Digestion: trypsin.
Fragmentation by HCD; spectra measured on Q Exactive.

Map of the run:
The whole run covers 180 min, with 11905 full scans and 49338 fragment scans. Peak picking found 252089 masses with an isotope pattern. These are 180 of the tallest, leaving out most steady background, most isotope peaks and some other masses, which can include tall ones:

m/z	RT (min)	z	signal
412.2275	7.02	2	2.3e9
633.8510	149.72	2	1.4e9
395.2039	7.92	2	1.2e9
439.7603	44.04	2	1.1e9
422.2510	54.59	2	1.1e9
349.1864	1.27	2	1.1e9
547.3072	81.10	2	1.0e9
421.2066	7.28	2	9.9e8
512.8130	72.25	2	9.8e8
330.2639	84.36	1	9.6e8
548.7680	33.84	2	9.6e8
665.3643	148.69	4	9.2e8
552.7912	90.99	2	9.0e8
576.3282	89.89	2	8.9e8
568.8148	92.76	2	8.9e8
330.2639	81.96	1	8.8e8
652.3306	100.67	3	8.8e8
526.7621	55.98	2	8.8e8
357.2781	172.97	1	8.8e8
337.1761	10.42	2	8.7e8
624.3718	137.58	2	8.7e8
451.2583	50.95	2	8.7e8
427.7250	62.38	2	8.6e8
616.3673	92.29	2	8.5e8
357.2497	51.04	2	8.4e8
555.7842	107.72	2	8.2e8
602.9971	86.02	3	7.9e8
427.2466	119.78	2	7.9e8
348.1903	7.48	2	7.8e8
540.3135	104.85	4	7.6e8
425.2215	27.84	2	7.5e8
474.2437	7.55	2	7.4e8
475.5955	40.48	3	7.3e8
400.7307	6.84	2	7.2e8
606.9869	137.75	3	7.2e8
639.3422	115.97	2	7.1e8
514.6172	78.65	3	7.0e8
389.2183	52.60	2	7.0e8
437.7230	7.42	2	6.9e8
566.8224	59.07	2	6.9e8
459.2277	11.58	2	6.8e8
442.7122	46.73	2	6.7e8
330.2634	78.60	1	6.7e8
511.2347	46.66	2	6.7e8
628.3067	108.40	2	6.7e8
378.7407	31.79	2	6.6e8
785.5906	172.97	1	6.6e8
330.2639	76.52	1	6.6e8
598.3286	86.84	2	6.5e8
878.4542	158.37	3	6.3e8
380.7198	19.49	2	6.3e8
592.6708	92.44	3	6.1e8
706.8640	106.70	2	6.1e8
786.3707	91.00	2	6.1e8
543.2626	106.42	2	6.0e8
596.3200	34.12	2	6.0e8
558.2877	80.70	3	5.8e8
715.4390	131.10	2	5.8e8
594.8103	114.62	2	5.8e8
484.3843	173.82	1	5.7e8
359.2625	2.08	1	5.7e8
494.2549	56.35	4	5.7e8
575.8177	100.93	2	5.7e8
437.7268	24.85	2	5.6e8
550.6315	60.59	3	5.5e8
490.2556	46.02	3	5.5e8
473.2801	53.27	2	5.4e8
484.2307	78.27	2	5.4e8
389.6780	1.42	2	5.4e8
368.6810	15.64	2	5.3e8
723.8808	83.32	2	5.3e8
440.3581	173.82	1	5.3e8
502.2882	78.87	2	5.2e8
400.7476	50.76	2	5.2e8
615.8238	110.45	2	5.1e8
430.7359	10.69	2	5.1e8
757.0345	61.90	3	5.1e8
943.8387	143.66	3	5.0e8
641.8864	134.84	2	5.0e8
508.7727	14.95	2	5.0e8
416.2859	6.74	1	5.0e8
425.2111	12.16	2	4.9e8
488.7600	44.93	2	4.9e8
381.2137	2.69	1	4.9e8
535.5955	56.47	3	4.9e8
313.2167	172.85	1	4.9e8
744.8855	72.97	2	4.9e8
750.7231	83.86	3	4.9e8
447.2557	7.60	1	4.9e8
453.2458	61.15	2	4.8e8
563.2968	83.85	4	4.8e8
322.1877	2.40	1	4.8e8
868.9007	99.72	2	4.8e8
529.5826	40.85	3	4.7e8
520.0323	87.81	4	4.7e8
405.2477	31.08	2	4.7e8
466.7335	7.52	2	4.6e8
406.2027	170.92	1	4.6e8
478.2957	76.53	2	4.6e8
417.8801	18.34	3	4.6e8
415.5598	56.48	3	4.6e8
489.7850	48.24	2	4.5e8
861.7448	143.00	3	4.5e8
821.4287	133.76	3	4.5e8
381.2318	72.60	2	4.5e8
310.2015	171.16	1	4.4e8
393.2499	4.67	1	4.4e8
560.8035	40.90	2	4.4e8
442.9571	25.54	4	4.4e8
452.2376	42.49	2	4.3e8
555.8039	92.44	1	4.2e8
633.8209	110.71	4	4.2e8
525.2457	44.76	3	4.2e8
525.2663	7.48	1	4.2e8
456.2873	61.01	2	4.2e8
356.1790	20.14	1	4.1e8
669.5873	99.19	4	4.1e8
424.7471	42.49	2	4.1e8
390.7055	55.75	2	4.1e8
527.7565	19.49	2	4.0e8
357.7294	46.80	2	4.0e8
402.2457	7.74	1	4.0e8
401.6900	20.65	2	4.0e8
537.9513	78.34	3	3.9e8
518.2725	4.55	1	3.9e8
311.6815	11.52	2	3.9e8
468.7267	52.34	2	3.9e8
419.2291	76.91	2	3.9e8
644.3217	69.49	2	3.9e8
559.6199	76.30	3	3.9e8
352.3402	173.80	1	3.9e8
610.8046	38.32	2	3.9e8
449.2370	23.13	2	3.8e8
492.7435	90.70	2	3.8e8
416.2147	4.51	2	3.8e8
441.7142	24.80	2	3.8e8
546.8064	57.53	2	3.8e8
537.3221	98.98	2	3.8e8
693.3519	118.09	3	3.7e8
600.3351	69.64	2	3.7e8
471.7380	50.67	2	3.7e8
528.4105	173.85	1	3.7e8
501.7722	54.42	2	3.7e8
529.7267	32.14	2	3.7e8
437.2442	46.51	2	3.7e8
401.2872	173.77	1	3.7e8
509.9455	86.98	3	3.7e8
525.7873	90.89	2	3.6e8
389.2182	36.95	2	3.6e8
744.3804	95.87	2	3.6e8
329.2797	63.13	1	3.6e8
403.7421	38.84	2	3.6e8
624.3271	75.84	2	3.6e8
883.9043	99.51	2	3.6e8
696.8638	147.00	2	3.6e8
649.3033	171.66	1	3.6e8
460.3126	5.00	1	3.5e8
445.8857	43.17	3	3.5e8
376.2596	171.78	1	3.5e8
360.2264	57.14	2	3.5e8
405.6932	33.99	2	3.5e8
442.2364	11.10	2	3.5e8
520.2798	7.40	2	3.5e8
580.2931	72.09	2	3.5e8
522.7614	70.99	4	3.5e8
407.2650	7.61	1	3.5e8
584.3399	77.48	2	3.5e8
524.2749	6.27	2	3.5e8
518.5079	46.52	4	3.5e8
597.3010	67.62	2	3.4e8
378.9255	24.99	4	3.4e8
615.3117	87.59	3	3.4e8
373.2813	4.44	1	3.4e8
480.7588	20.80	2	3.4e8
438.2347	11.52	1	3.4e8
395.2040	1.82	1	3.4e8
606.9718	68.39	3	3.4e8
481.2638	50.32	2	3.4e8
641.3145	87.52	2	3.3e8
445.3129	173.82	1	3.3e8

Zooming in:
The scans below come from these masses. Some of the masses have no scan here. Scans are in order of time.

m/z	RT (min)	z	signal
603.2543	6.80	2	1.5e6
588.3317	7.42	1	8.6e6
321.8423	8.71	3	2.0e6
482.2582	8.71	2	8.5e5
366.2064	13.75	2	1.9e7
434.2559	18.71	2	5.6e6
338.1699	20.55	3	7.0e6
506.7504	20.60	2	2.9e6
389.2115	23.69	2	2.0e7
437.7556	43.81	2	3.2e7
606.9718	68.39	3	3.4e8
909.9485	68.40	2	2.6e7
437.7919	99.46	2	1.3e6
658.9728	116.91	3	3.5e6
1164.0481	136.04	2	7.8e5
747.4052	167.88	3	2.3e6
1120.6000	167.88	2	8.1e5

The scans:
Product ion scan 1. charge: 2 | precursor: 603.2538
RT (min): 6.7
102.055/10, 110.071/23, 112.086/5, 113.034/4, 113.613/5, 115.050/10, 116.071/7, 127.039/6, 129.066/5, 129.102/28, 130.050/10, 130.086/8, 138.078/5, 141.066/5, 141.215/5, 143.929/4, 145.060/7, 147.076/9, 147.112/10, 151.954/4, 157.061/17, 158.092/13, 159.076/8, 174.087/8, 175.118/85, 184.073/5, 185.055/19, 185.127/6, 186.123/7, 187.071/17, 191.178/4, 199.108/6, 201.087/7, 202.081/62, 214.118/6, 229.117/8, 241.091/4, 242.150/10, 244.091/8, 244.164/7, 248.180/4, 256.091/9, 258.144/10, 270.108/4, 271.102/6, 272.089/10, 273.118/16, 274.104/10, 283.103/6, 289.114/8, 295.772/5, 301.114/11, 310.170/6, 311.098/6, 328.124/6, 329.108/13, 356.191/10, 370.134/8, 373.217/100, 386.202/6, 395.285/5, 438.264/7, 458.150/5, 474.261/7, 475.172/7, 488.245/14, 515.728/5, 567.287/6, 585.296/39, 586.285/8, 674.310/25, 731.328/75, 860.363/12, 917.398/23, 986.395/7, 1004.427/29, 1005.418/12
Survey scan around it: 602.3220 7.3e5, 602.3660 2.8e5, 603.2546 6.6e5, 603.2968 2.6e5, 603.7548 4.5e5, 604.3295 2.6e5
Explained peaks:
m/z 102.055: immonium E
m/z 112.086: immonium R-17
m/z 115.050: internal-GG
m/z 145.060: internal-SG
m/z 158.092: y1-17
m/z 159.076: internal-GE-28
m/z 174.087: a2
m/z 175.118: y1
m/z 184.073: b2-18
m/z 185.055: b2-17
m/z 187.071: internal-GE
m/z 199.108: internal-PT
m/z 202.081: b2
m/z 244.091: internal-GEG
m/z 256.091: internal-SGE-18
m/z 271.102: b3-18
m/z 272.089: b3-17
m/z 274.104: internal-SGE
m/z 289.114: b3
m/z 301.114: internal-GEGG
m/z 328.124: b4-18
m/z 329.108: b4-17
m/z 356.191: y3-17
m/z 373.217: y3
m/z 458.150: b5-17
m/z 475.172: b5
m/z 488.245: y4
m/z 674.310: y6
m/z 731.328: y7
m/z 860.363: y8
m/z 917.398: y9
m/z 1004.427: y10
Call: SNSGEGGEDPTR
ID confidence: confident, 99%
Could also be: n/a

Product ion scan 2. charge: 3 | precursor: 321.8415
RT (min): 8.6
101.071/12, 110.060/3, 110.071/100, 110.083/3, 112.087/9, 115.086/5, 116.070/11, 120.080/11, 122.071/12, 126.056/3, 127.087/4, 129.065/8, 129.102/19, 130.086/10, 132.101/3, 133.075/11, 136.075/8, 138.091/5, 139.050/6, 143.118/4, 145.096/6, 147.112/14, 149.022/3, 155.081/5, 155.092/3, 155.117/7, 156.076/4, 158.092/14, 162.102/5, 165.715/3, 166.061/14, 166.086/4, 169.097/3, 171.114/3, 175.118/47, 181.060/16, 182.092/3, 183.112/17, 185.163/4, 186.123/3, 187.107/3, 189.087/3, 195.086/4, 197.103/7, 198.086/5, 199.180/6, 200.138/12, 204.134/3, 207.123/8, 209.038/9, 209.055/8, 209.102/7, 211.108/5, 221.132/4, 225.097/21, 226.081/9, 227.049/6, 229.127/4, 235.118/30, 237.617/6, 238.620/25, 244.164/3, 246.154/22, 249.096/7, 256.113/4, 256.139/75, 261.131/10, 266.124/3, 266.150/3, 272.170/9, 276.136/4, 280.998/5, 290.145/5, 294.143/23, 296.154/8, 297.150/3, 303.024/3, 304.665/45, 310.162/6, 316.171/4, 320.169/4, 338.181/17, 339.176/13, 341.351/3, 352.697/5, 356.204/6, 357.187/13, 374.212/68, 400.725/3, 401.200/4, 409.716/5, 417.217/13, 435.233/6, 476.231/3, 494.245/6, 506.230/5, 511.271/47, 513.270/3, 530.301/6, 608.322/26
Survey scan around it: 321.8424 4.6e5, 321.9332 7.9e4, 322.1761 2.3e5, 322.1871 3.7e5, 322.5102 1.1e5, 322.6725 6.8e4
Explained peaks:
m/z 101.071: a1
m/z 110.071: immonium H
m/z 112.087: immonium R-17
m/z 158.092: y1-17
m/z 175.118: y1
m/z 207.123: internal-PH-28
m/z 225.097: b2-18
m/z 226.081: b2-17
m/z 229.127: y2-17
m/z 235.118: internal-PH
m/z 246.154: y2
m/z 256.139: y4^2
m/z 266.124: internal-HQ
m/z 296.154: y5-17^2
m/z 304.665: y5^2
m/z 338.181: b3-18
m/z 352.697: y6-17^2
m/z 356.204: y3-18
m/z 357.187: y3-17
m/z 374.212: y3
m/z 409.716: y7-17^2
m/z 435.233: b4-18
m/z 494.245: y4-17
m/z 511.271: y4
m/z 608.322: y5
Call: QNLPHQAR
ID confidence: confident, 99%
Could also be: n/a

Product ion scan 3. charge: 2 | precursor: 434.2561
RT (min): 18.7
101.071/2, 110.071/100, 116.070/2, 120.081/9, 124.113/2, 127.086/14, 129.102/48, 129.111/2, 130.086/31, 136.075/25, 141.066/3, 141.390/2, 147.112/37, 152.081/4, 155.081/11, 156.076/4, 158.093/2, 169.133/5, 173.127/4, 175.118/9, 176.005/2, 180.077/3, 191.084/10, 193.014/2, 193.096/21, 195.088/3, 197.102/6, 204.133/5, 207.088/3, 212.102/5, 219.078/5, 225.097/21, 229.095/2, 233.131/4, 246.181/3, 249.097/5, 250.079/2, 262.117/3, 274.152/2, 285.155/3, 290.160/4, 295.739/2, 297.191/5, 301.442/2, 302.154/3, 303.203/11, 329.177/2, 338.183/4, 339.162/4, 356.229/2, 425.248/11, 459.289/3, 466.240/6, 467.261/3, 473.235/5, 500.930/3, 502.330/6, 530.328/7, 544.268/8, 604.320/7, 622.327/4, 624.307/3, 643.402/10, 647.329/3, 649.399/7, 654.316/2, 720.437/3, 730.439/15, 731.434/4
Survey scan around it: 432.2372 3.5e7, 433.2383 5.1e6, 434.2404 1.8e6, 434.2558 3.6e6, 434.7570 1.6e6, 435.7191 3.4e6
Explained peaks: -
Call: no reliable match

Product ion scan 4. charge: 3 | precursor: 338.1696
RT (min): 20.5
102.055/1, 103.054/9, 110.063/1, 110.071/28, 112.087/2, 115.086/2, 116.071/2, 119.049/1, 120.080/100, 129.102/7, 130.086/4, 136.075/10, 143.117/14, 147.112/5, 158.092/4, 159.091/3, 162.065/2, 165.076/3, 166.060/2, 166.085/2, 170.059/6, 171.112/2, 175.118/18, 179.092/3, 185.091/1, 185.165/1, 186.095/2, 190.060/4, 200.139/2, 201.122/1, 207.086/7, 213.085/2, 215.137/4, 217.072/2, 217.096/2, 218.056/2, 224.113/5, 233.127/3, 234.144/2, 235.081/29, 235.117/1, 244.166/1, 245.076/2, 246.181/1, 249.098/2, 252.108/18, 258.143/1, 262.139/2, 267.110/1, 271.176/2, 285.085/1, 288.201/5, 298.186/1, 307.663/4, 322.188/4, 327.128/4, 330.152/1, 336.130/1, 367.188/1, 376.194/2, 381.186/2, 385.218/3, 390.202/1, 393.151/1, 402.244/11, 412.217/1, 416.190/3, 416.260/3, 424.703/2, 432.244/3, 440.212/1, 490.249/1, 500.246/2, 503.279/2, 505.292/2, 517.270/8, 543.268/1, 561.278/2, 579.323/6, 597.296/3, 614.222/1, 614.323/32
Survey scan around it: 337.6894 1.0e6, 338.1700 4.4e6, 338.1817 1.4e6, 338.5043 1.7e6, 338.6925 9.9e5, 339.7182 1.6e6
Explained peaks:
m/z 110.071: immonium H
m/z 112.087: immonium R-17
m/z 120.080: immonium F
m/z 158.092: y1-17
m/z 175.118: y1
m/z 185.091: internal-PD-28
m/z 213.085: internal-PD
m/z 224.113: internal-NH-28
m/z 235.117: internal-HP
m/z 252.108: internal-NH
m/z 271.176: y2-17
m/z 288.201: y2
m/z 307.663: y5^2
m/z 327.128: internal-PDN
m/z 367.188: y6-18^2
m/z 376.194: y6^2
m/z 385.218: y3-17
m/z 402.244: y3
m/z 424.703: y7-17^2
m/z 440.212: internal-PDNI
m/z 500.246: y4-17
m/z 517.270: y4
m/z 597.296: y5-17
m/z 614.323: y5
Call: FNHPDNIR
ID confidence: confident, 99%
Could also be: n/a

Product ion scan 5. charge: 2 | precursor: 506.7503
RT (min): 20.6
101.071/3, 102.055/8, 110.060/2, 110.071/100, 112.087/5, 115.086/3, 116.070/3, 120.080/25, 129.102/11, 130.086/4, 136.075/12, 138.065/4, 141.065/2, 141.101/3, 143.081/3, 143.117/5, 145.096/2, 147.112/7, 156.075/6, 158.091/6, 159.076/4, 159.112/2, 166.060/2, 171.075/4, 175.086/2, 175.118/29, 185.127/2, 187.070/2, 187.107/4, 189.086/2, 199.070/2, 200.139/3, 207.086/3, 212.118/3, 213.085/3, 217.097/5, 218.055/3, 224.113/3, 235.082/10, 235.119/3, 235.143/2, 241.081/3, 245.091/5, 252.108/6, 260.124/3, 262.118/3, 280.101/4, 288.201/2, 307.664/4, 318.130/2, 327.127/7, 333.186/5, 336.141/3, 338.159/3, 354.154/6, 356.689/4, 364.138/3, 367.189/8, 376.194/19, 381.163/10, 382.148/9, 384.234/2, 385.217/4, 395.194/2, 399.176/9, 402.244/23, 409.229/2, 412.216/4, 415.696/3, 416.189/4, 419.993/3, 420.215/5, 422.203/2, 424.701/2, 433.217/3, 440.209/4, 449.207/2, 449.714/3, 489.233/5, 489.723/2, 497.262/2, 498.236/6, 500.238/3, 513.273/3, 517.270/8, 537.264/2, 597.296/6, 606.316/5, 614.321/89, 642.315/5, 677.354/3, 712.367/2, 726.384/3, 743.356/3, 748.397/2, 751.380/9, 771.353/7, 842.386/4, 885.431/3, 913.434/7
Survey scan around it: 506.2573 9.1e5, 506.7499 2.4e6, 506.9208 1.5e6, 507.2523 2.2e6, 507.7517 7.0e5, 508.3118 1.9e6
Same neutral mass as scan 4, at another charge and at about the same time. Recurring here: scan 4's y1, y2, y3, y4, y5, y5^2 and y6^2.
Explained peaks:
m/z 110.071: immonium H
m/z 112.087: immonium R-17
m/z 120.080: immonium F
m/z 158.091: y1-17
m/z 175.118: y1
m/z 213.085: internal-PD
m/z 224.113: internal-NH-28
m/z 235.119: internal-HP
m/z 245.091: b2-17
m/z 252.108: internal-NH
m/z 262.118: b2
m/z 288.201: y2
m/z 307.664: y5^2
m/z 327.127: internal-PDN
m/z 367.189: y6-18^2
m/z 376.194: y6^2
m/z 381.163: b3-18
m/z 382.148: b3-17
m/z 384.234: y3-18
m/z 385.217: y3-17
m/z 399.176: b3
m/z 402.244: y3
m/z 424.701: y7-17^2
m/z 433.217: y7^2
m/z 440.209: internal-PDNI
m/z 498.236: precursor-17^2
m/z 500.238: y4-17
m/z 517.270: y4
m/z 597.296: y5-17
m/z 614.321: y5
m/z 751.380: y6
Call: FNHPDNIR
ID confidence: confident, 99%
Could also be: n/a

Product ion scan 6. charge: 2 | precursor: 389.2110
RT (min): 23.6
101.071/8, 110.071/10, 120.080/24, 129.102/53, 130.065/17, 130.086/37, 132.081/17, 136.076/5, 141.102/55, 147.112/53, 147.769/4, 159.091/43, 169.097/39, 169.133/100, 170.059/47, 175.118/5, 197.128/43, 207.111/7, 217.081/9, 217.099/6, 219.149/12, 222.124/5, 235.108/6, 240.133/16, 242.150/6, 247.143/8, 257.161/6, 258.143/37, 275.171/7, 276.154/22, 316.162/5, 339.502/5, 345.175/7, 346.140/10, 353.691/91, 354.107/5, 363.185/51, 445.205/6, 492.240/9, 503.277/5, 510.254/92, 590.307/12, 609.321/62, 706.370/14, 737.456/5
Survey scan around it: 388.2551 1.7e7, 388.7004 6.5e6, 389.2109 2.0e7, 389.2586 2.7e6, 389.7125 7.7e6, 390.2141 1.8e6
Explained peaks:
m/z 120.080: immonium F
m/z 129.102: y1-18
m/z 130.086: y1-17
m/z 141.102: a2
m/z 147.112: y1
m/z 169.097: b2
m/z 169.133: internal-PV-28
m/z 197.128: internal-PV
m/z 207.111: internal-FS-28
m/z 217.081: internal-SE
m/z 219.149: internal-VF-28
m/z 235.108: internal-FS
m/z 247.143: internal-VF
m/z 258.143: y2-18
m/z 276.154: y2
m/z 345.175: y3-18
m/z 353.691: y6^2
m/z 363.185: y3
m/z 492.240: y4-18
m/z 510.254: y4
m/z 609.321: y5
m/z 706.370: y6
Call: APVFSEK
ID confidence: confident, 99%
Could also be: n/a

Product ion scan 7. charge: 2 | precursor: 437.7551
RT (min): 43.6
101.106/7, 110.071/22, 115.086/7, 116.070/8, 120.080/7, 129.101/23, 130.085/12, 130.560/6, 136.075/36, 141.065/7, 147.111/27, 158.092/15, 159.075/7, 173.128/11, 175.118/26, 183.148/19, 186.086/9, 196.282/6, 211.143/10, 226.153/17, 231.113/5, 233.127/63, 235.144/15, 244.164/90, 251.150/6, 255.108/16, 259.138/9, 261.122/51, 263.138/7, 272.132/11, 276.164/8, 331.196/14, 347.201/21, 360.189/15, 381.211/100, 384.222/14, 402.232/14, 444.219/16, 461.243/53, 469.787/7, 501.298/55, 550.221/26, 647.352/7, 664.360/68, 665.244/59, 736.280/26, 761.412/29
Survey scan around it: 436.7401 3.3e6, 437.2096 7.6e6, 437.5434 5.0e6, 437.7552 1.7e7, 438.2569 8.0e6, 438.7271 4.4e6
Explained peaks:
m/z 101.106: immonium K
m/z 129.101: y1-18
m/z 130.085: y1-17
m/z 136.075: immonium Y
m/z 141.065: internal-AS-18
m/z 147.111: y1
m/z 159.075: internal-AS
m/z 183.148: a2
m/z 211.143: b2
m/z 226.153: y2-18
m/z 233.127: internal-PY-28
m/z 235.144: internal-YV-28
m/z 244.164: y2
m/z 251.150: y5^2
m/z 261.122: internal-PY
m/z 263.138: internal-YV
m/z 331.196: y3
m/z 360.189: internal-PYV
m/z 381.211: y7^2
m/z 384.222: y4-18
m/z 402.232: y4
m/z 501.298: y5
m/z 664.360: y6
m/z 761.412: y7
Call: IPYVASPK
ID confidence: confident, 99%
Could also be: n/a

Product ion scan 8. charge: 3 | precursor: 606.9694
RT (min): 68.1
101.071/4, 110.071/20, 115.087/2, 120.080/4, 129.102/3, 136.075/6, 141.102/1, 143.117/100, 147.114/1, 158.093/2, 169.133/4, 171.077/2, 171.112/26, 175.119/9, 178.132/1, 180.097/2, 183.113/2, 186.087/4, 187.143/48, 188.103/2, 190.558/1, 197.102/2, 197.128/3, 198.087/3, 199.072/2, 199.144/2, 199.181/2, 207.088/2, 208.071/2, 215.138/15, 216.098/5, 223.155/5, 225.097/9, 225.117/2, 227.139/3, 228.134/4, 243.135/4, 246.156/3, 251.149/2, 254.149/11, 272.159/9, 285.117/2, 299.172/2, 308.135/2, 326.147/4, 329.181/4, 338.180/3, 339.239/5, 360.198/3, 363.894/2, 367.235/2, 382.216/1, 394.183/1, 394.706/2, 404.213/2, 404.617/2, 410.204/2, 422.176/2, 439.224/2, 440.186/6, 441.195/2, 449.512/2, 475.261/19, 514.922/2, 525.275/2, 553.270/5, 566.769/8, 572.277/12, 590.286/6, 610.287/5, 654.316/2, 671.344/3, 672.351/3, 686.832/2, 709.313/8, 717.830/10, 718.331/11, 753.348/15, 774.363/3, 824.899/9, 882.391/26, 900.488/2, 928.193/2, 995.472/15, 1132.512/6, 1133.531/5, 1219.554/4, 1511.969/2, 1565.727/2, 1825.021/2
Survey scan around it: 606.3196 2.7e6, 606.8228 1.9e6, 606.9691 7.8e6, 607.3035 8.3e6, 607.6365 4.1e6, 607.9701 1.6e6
Explained peaks:
m/z 101.071: immonium Q
m/z 110.071: immonium H
m/z 136.075: immonium Y
m/z 143.117: a2
m/z 158.093: y1-17
m/z 171.112: b2
m/z 175.119: y1
m/z 187.143: internal-IT-28
m/z 188.103: internal-NT-28
m/z 197.102: internal-SH-28
m/z 197.128: internal-IT-18
m/z 198.087: internal-NT-18
m/z 207.088: internal-SH-18
m/z 215.138: internal-IT
m/z 216.098: internal-NT
m/z 223.155: internal-HI-28
m/z 225.097: internal-SH
m/z 228.134: internal-IN
m/z 243.135: internal-IE
m/z 246.156: y2
m/z 251.149: internal-HI
m/z 254.149: b3-18
m/z 272.159: b3
m/z 308.135: internal-TSH-18
m/z 326.147: internal-TSH
m/z 329.181: internal-TIN
m/z 338.180: internal-SHI
m/z 367.235: b4-18
m/z 440.186: internal-NTSH
m/z 475.261: y4
m/z 566.769: y9^2
m/z 572.277: y5-18
m/z 590.286: y5
m/z 610.287: y10^2
m/z 709.313: y12-17^2
m/z 717.830: y12^2
m/z 718.331: y12^2 iso1
m/z 753.348: y6
m/z 774.363: y13^2
m/z 824.899: y14^2
m/z 882.391: y7
m/z 995.472: y8
m/z 1219.554: y10
Call: GITINTSHIEYDTQAR
ID confidence: confident, 99%
Could also be: n/a

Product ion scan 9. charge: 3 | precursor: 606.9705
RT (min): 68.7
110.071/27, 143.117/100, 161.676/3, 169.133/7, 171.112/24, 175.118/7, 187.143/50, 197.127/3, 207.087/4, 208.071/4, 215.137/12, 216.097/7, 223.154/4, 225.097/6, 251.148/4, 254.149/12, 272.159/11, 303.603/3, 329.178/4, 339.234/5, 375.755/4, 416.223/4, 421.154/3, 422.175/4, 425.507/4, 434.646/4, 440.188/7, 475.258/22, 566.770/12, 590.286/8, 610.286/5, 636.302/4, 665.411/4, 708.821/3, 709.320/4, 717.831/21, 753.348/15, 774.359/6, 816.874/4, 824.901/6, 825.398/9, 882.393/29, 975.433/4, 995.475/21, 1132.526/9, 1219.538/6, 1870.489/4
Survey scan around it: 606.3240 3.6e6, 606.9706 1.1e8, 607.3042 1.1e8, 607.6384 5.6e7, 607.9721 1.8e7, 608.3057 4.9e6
The same precursor as scan 8. The peaks in common include scan 8's y5, y6, y7, y8, y9^2, y10^2, y12^2 and y14^2.
Explained peaks:
m/z 110.071: immonium H
m/z 143.117: a2
m/z 171.112: b2
m/z 175.118: y1
m/z 187.143: internal-IT-28
m/z 197.127: internal-IT-18
m/z 207.087: internal-SH-18
m/z 215.137: internal-IT
m/z 216.097: internal-NT
m/z 223.154: internal-HI-28
m/z 225.097: internal-SH
m/z 251.148: internal-HI
m/z 254.149: b3-18
m/z 272.159: b3
m/z 329.178: internal-TIN
m/z 440.188: internal-NTSH
m/z 475.258: y4
m/z 566.770: y9^2
m/z 590.286: y5
m/z 610.286: y10^2
m/z 708.821: y12-18^2
m/z 709.320: y12-17^2
m/z 717.831: y12^2
m/z 753.348: y6
m/z 824.901: y14^2
m/z 825.398: y14^2 iso1
m/z 882.393: y7
m/z 995.475: y8
m/z 1132.526: y9
Call: GITINTSHIEYDTQAR
ID confidence: confident, 99%
Could also be: n/a

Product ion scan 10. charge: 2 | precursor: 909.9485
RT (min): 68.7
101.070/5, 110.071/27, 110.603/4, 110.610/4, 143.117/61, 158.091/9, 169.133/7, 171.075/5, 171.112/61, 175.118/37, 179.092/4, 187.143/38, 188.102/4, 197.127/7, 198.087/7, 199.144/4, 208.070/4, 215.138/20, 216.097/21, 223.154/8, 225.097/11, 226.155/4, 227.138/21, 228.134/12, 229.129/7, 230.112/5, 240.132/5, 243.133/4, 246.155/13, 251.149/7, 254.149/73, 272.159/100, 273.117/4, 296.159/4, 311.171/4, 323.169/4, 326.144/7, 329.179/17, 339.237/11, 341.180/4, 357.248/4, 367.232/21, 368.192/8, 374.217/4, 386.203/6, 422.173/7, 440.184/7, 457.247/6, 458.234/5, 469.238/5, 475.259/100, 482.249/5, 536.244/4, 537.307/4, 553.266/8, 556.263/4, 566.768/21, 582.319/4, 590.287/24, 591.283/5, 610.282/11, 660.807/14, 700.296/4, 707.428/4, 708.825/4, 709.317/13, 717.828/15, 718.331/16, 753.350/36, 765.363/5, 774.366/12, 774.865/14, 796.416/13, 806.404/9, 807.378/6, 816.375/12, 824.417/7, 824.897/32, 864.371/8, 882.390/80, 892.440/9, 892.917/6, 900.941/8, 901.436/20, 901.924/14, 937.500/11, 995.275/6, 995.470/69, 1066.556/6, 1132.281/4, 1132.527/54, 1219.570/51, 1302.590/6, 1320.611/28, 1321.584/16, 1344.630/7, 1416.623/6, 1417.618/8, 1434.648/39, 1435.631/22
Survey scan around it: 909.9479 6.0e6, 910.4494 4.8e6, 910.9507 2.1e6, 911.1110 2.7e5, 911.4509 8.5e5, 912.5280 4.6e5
Same neutral mass as scan 8, at another charge. Shared peaks include that scan's y7, y8, y9^2, y10, y10^2, y12^2, y13^2 and y14^2.
Explained peaks:
m/z 101.070: immonium Q
m/z 110.071: immonium H
m/z 143.117: a2
m/z 158.091: y1-17
m/z 171.112: b2
m/z 175.118: y1
m/z 187.143: internal-IT-28
m/z 188.102: internal-NT-28
m/z 197.127: internal-IT-18
m/z 198.087: internal-NT-18
m/z 215.138: internal-IT
m/z 216.097: internal-NT
m/z 223.154: internal-HI-28
m/z 225.097: internal-SH
m/z 228.134: internal-IN
m/z 229.129: y2-17
m/z 230.112: internal-TQ
m/z 243.133: internal-IE
m/z 246.155: y2
m/z 251.149: internal-HI
m/z 254.149: b3-18
m/z 272.159: b3
m/z 311.171: internal-TIN-18
m/z 326.144: internal-TSH
m/z 329.179: internal-TIN
m/z 367.232: b4-18
m/z 374.217: y3
m/z 440.184: internal-NTSH
m/z 457.247: y4-18
m/z 458.234: y4-17
m/z 475.259: y4
m/z 482.249: b5-17
m/z 566.768: y9^2
m/z 582.319: b6-18
m/z 590.287: y5
m/z 610.282: y10^2
m/z 660.807: y11^2
m/z 708.825: y12-18^2
m/z 709.317: y12-17^2
m/z 717.828: y12^2
m/z 718.331: y12^2 iso1
m/z 753.350: y6
m/z 765.363: y13-18^2
m/z 774.366: y13^2
m/z 774.865: y13^2 iso1
m/z 806.404: b8-18
m/z 816.375: y14-17^2
m/z 824.417: b8
m/z 824.897: y14^2
m/z 864.371: y7-18
m/z 882.390: y7
m/z 900.941: precursor-18^2
m/z 901.436: precursor-17^2
m/z 937.500: b9
m/z 995.470: y8
m/z 1066.556: b10
m/z 1132.527: y9
m/z 1219.570: y10
m/z 1302.590: y11-18
m/z 1320.611: y11
m/z 1344.630: b12
m/z 1416.623: y12-18
m/z 1417.618: y12-17
m/z 1434.648: y12
Call: GITINTSHIEYDTQAR
ID confidence: confident, 99%
Could also be: n/a

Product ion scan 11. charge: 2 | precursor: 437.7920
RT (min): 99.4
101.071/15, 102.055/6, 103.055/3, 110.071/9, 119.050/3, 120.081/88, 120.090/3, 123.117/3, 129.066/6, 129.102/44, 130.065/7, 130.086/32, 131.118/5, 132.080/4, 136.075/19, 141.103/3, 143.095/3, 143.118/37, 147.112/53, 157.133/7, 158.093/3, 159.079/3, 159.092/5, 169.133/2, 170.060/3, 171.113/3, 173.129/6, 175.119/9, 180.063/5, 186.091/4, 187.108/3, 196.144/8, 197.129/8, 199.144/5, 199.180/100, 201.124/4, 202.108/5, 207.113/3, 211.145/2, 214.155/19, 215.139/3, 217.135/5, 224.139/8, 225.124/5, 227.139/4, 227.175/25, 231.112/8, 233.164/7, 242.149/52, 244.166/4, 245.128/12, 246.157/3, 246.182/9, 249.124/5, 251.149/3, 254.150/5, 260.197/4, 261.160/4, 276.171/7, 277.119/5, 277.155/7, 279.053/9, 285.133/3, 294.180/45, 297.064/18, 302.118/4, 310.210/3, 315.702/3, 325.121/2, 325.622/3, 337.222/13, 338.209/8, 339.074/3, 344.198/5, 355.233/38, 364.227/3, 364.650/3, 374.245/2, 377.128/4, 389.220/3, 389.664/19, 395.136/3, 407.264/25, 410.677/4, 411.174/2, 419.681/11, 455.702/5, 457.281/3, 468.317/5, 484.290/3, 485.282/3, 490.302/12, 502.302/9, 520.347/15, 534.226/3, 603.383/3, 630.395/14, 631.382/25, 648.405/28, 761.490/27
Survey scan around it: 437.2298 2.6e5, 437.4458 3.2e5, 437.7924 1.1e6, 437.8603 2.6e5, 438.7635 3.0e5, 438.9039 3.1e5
Explained peaks:
m/z 101.071: immonium Q
m/z 120.081: immonium F
m/z 129.102: y1-18
m/z 130.086: y1-17
m/z 147.112: y1
m/z 199.180: a2
m/z 214.155: internal-IQ-28
m/z 227.175: b2
m/z 233.164: internal-LF-28
m/z 242.149: internal-IQ
m/z 260.197: y2
m/z 261.160: internal-LF
m/z 337.222: b3-18
m/z 338.209: b3-17
m/z 355.233: b3
m/z 374.245: internal-LFL
m/z 389.220: internal-QLF
m/z 407.264: y3
m/z 468.317: b4
m/z 502.302: internal-IQLF
m/z 520.347: y4
m/z 631.382: y5-17
m/z 648.405: y5
m/z 761.490: y6
Call: IIQLFLK
ID confidence: confident, 99%
Could also be: n/a

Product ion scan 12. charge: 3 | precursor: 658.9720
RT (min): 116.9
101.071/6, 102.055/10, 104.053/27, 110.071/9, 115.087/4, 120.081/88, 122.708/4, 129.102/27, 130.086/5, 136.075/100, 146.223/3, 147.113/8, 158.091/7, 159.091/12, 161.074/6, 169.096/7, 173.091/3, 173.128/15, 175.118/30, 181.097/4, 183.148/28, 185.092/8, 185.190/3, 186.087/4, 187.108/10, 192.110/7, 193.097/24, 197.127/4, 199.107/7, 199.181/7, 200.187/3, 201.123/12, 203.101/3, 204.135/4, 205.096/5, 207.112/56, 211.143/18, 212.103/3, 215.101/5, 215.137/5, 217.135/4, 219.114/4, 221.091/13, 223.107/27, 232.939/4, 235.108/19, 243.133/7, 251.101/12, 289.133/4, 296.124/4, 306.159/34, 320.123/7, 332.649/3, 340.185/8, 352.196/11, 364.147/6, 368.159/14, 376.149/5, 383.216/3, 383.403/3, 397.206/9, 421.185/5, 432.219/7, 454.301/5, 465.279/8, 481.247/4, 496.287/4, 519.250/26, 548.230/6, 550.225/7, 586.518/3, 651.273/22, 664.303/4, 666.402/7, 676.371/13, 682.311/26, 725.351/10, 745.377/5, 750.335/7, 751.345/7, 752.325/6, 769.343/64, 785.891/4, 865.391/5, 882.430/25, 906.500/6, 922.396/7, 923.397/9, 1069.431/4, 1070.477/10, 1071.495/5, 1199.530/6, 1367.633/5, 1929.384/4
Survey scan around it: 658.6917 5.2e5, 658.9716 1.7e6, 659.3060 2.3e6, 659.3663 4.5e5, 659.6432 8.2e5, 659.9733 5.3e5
Explained peaks:
m/z 101.071: immonium Q
m/z 102.055: immonium E
m/z 104.053: immonium M
m/z 136.075: immonium Y
m/z 158.091: y1-17
m/z 175.118: y1
m/z 207.112: a2
m/z 235.108: b2
m/z 340.185: internal-PLE
m/z 364.147: b3
m/z 397.206: internal-PLEG
m/z 432.219: y3
m/z 519.250: y4
m/z 548.230: b5-18
m/z 664.303: y5-18
m/z 682.311: y5
m/z 752.325: y6-17
m/z 769.343: y6
m/z 865.391: y7-17
m/z 882.430: y7
m/z 1070.477: y9
m/z 1199.530: y10
Call: AYETTPLEGMLSYSQQ(+0.98)R
ID confidence: possible, 60%
Could also be: AYETTPLEGMLSYSQ(+0.98)QR [possible, 40%]
The fragments leave the site open.

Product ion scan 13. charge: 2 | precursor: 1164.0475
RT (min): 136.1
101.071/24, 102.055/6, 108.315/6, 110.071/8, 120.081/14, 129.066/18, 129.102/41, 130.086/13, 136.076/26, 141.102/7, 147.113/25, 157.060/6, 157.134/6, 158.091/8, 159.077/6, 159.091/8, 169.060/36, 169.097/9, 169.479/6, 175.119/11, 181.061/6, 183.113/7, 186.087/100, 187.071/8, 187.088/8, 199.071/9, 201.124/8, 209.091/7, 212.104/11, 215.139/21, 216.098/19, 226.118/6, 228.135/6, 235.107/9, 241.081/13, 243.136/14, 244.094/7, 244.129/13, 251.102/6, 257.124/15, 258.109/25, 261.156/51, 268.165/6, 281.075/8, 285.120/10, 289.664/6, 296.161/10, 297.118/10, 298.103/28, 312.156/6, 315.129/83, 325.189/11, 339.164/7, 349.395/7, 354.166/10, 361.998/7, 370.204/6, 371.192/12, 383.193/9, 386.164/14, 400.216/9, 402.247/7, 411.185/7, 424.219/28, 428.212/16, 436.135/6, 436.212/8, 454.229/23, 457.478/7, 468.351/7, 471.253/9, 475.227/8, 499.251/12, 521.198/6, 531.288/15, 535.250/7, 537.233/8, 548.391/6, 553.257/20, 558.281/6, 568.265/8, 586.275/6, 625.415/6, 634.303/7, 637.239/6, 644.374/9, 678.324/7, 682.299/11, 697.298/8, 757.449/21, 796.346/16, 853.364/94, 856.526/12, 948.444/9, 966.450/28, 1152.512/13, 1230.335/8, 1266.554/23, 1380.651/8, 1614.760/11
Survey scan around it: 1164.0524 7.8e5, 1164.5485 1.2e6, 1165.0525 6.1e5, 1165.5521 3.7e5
Explained peaks:
m/z 101.071: immonium Q
m/z 102.055: immonium E
m/z 120.081: immonium F
m/z 129.102: y1-18
m/z 130.086: y1-17
m/z 136.076: immonium Y
m/z 147.113: y1
m/z 158.091: a2
m/z 159.077: internal-AS
m/z 159.091: immonium W
m/z 169.060: b2-17
m/z 186.087: b2
m/z 187.088: b2 iso1
m/z 215.139: internal-EL-28
m/z 216.098: internal-SQ
m/z 228.135: internal-IN
m/z 235.107: internal-SF
m/z 243.136: internal-EL
m/z 244.094: internal-NE
m/z 244.129: y2-17
m/z 258.109: internal-QE
m/z 261.156: y2
m/z 297.118: b3-18
m/z 298.103: b3-17
m/z 315.129: b3
m/z 371.192: internal-QEL
m/z 400.216: a4
m/z 411.185: b4-17
m/z 424.219: y3
m/z 428.212: b4
m/z 471.253: a5
m/z 499.251: b5
m/z 535.250: y4-18
m/z 553.257: y4
m/z 568.265: b6-18
m/z 586.275: b6
m/z 682.299: y5
m/z 796.346: y6
m/z 853.364: y7
m/z 948.444: b9
m/z 966.450: y8
m/z 1152.512: y9
m/z 1266.554: y10
Call: GQELASQSFINWIGNEEYNK
ID confidence: confident, 99%
Could also be: n/a

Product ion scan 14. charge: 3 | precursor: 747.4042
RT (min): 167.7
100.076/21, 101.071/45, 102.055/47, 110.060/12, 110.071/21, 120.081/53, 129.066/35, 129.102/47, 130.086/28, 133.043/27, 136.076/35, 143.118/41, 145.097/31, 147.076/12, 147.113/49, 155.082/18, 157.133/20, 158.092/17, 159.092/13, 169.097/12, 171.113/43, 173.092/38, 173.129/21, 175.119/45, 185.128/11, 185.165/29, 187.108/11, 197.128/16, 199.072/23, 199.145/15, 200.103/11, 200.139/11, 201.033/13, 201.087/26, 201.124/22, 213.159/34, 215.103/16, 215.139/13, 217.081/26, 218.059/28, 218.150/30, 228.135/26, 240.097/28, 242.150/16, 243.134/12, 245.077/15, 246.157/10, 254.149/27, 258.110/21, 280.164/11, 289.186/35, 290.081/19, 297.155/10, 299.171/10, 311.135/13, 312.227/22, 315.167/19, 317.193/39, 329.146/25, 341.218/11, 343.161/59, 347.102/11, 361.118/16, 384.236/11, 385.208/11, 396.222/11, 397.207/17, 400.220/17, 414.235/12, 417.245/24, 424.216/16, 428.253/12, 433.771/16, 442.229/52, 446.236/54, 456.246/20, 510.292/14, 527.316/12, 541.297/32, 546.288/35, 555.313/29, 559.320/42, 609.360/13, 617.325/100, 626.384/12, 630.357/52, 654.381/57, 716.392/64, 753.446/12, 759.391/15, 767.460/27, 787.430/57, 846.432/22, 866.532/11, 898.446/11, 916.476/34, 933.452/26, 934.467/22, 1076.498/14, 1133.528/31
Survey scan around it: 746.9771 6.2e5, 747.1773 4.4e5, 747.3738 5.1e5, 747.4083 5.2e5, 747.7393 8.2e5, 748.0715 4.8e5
Explained peaks:
m/z 101.071: immonium Q
m/z 102.055: immonium E
m/z 129.102: y1-18
m/z 130.086: y1-17
m/z 133.043: immonium C(cam)
m/z 143.118: a2
m/z 145.097: y3^2
m/z 147.113: y1
m/z 171.113: b2
m/z 200.139: a3
m/z 201.124: y2-17
m/z 218.150: y2
m/z 228.135: b3
m/z 242.150: internal-AGL
m/z 289.186: y3
m/z 299.171: internal-AGLG
m/z 311.135: internal-AEQ-18
m/z 312.227: internal-IVV
m/z 315.167: a4
m/z 329.146: internal-AEQ
m/z 341.218: internal-LVAG
m/z 343.161: b4
m/z 347.102: internal-GC(+57.02)E
m/z 361.118: internal-C(+57.02)EA
m/z 385.208: y8-18^2
m/z 400.220: y4-17
m/z 417.245: y4
m/z 428.253: a5
m/z 456.246: b5
m/z 527.316: a6
m/z 546.288: y5
m/z 555.313: b6
m/z 617.325: y6
m/z 626.384: a7
m/z 654.381: b7
m/z 716.392: y7
m/z 767.460: b8
m/z 787.430: y8
m/z 866.532: b9
m/z 916.476: y9
m/z 1076.498: y10
m/z 1133.528: y11
Call: IGGDIVVLVAGLGC(+57.02)EAVAEQAAK
ID confidence: confident, 99%
Could also be: n/a

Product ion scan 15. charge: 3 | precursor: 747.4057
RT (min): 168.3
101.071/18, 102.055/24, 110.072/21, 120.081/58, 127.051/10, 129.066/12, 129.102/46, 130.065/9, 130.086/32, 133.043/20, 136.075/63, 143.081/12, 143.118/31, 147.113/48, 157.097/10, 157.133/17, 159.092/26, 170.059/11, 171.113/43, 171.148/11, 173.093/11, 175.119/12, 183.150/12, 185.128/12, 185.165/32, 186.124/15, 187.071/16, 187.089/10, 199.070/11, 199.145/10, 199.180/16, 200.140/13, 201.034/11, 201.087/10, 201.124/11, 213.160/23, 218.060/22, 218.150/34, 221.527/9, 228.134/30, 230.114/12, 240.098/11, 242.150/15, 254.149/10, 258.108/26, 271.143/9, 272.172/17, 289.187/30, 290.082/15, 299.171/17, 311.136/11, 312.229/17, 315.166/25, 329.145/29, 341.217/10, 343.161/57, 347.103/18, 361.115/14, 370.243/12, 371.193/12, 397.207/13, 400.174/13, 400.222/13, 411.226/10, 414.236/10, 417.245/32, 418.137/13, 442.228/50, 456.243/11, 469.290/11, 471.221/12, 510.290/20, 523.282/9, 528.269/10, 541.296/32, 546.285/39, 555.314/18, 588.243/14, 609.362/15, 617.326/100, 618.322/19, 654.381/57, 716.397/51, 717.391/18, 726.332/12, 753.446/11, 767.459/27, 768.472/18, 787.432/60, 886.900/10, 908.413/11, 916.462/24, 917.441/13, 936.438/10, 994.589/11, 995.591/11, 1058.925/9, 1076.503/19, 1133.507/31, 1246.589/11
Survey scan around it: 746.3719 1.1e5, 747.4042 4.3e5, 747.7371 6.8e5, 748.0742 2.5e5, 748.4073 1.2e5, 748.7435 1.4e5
Same precursor as scan 14. Shared peaks include scan 14's y2, y3, y4, y5, y6, y7, y8 and y10.
Explained peaks:
m/z 101.071: immonium Q
m/z 102.055: immonium E
m/z 129.066: internal-AG
m/z 129.102: y1-18
m/z 130.086: y1-17
m/z 133.043: immonium C(cam)
m/z 143.081: internal-AA
m/z 143.118: a2
m/z 147.113: y1
m/z 171.113: b2
m/z 171.148: internal-VV-28
m/z 173.093: internal-EA-28
m/z 185.165: internal-IV-28
m/z 199.145: internal-VV
m/z 200.140: a3
m/z 201.087: internal-EA
m/z 201.124: y2-17
m/z 213.160: internal-IV
m/z 218.060: internal-GC(+57.02)
m/z 218.150: y2
m/z 228.134: b3
m/z 230.114: internal-EQ-28
m/z 240.098: internal-EQ-18
m/z 242.150: internal-AGL
m/z 258.108: internal-EQ
m/z 289.187: y3
m/z 290.082: internal-C(+57.02)E
m/z 299.171: internal-AGLG
m/z 311.136: internal-AEQ-18
m/z 312.229: internal-IVV
m/z 315.166: a4
m/z 329.145: internal-AEQ
m/z 341.217: internal-LVAG
m/z 343.161: b4
m/z 347.103: internal-GC(+57.02)E
m/z 361.115: internal-C(+57.02)EA
m/z 371.193: internal-EAVA
m/z 400.222: y4-17
m/z 417.245: y4
m/z 418.137: internal-GC(+57.02)EA
m/z 456.243: b5
m/z 546.285: y5
m/z 555.314: b6
m/z 617.326: y6
m/z 654.381: b7
m/z 716.397: y7
m/z 767.459: b8
m/z 787.432: y8
m/z 994.589: b11
m/z 995.591: b11 iso1
m/z 1076.503: y10
Call: IGGDIVVLVAGLGC(+57.02)EAVAEQAAK
ID confidence: confident, 99%
Could also be: n/a

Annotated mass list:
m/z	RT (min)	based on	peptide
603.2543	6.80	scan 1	SNSGEGGEDPTR
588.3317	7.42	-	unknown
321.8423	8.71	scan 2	QNLPHQAR
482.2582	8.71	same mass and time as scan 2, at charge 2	QNLPHQAR
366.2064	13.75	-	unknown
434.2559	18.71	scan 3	unknown
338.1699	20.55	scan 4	FNHPDNIR
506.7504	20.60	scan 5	FNHPDNIR
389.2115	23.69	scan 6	APVFSEK
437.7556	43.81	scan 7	IPYVASPK
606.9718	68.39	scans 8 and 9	GITINTSHIEYDTQAR
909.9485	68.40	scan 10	GITINTSHIEYDTQAR
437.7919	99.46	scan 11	IIQLFLK
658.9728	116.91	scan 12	AYETTPLEGMLSYSQQ(+0.98)R (site uncertain)
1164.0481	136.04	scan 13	GQELASQSFINWIGNEEYNK
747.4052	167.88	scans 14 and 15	IGGDIVVLVAGLGC(+57.02)EAVAEQAAK
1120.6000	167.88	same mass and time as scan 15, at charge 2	IGGDIVVLVAGLGC(+57.02)EAVAEQAAK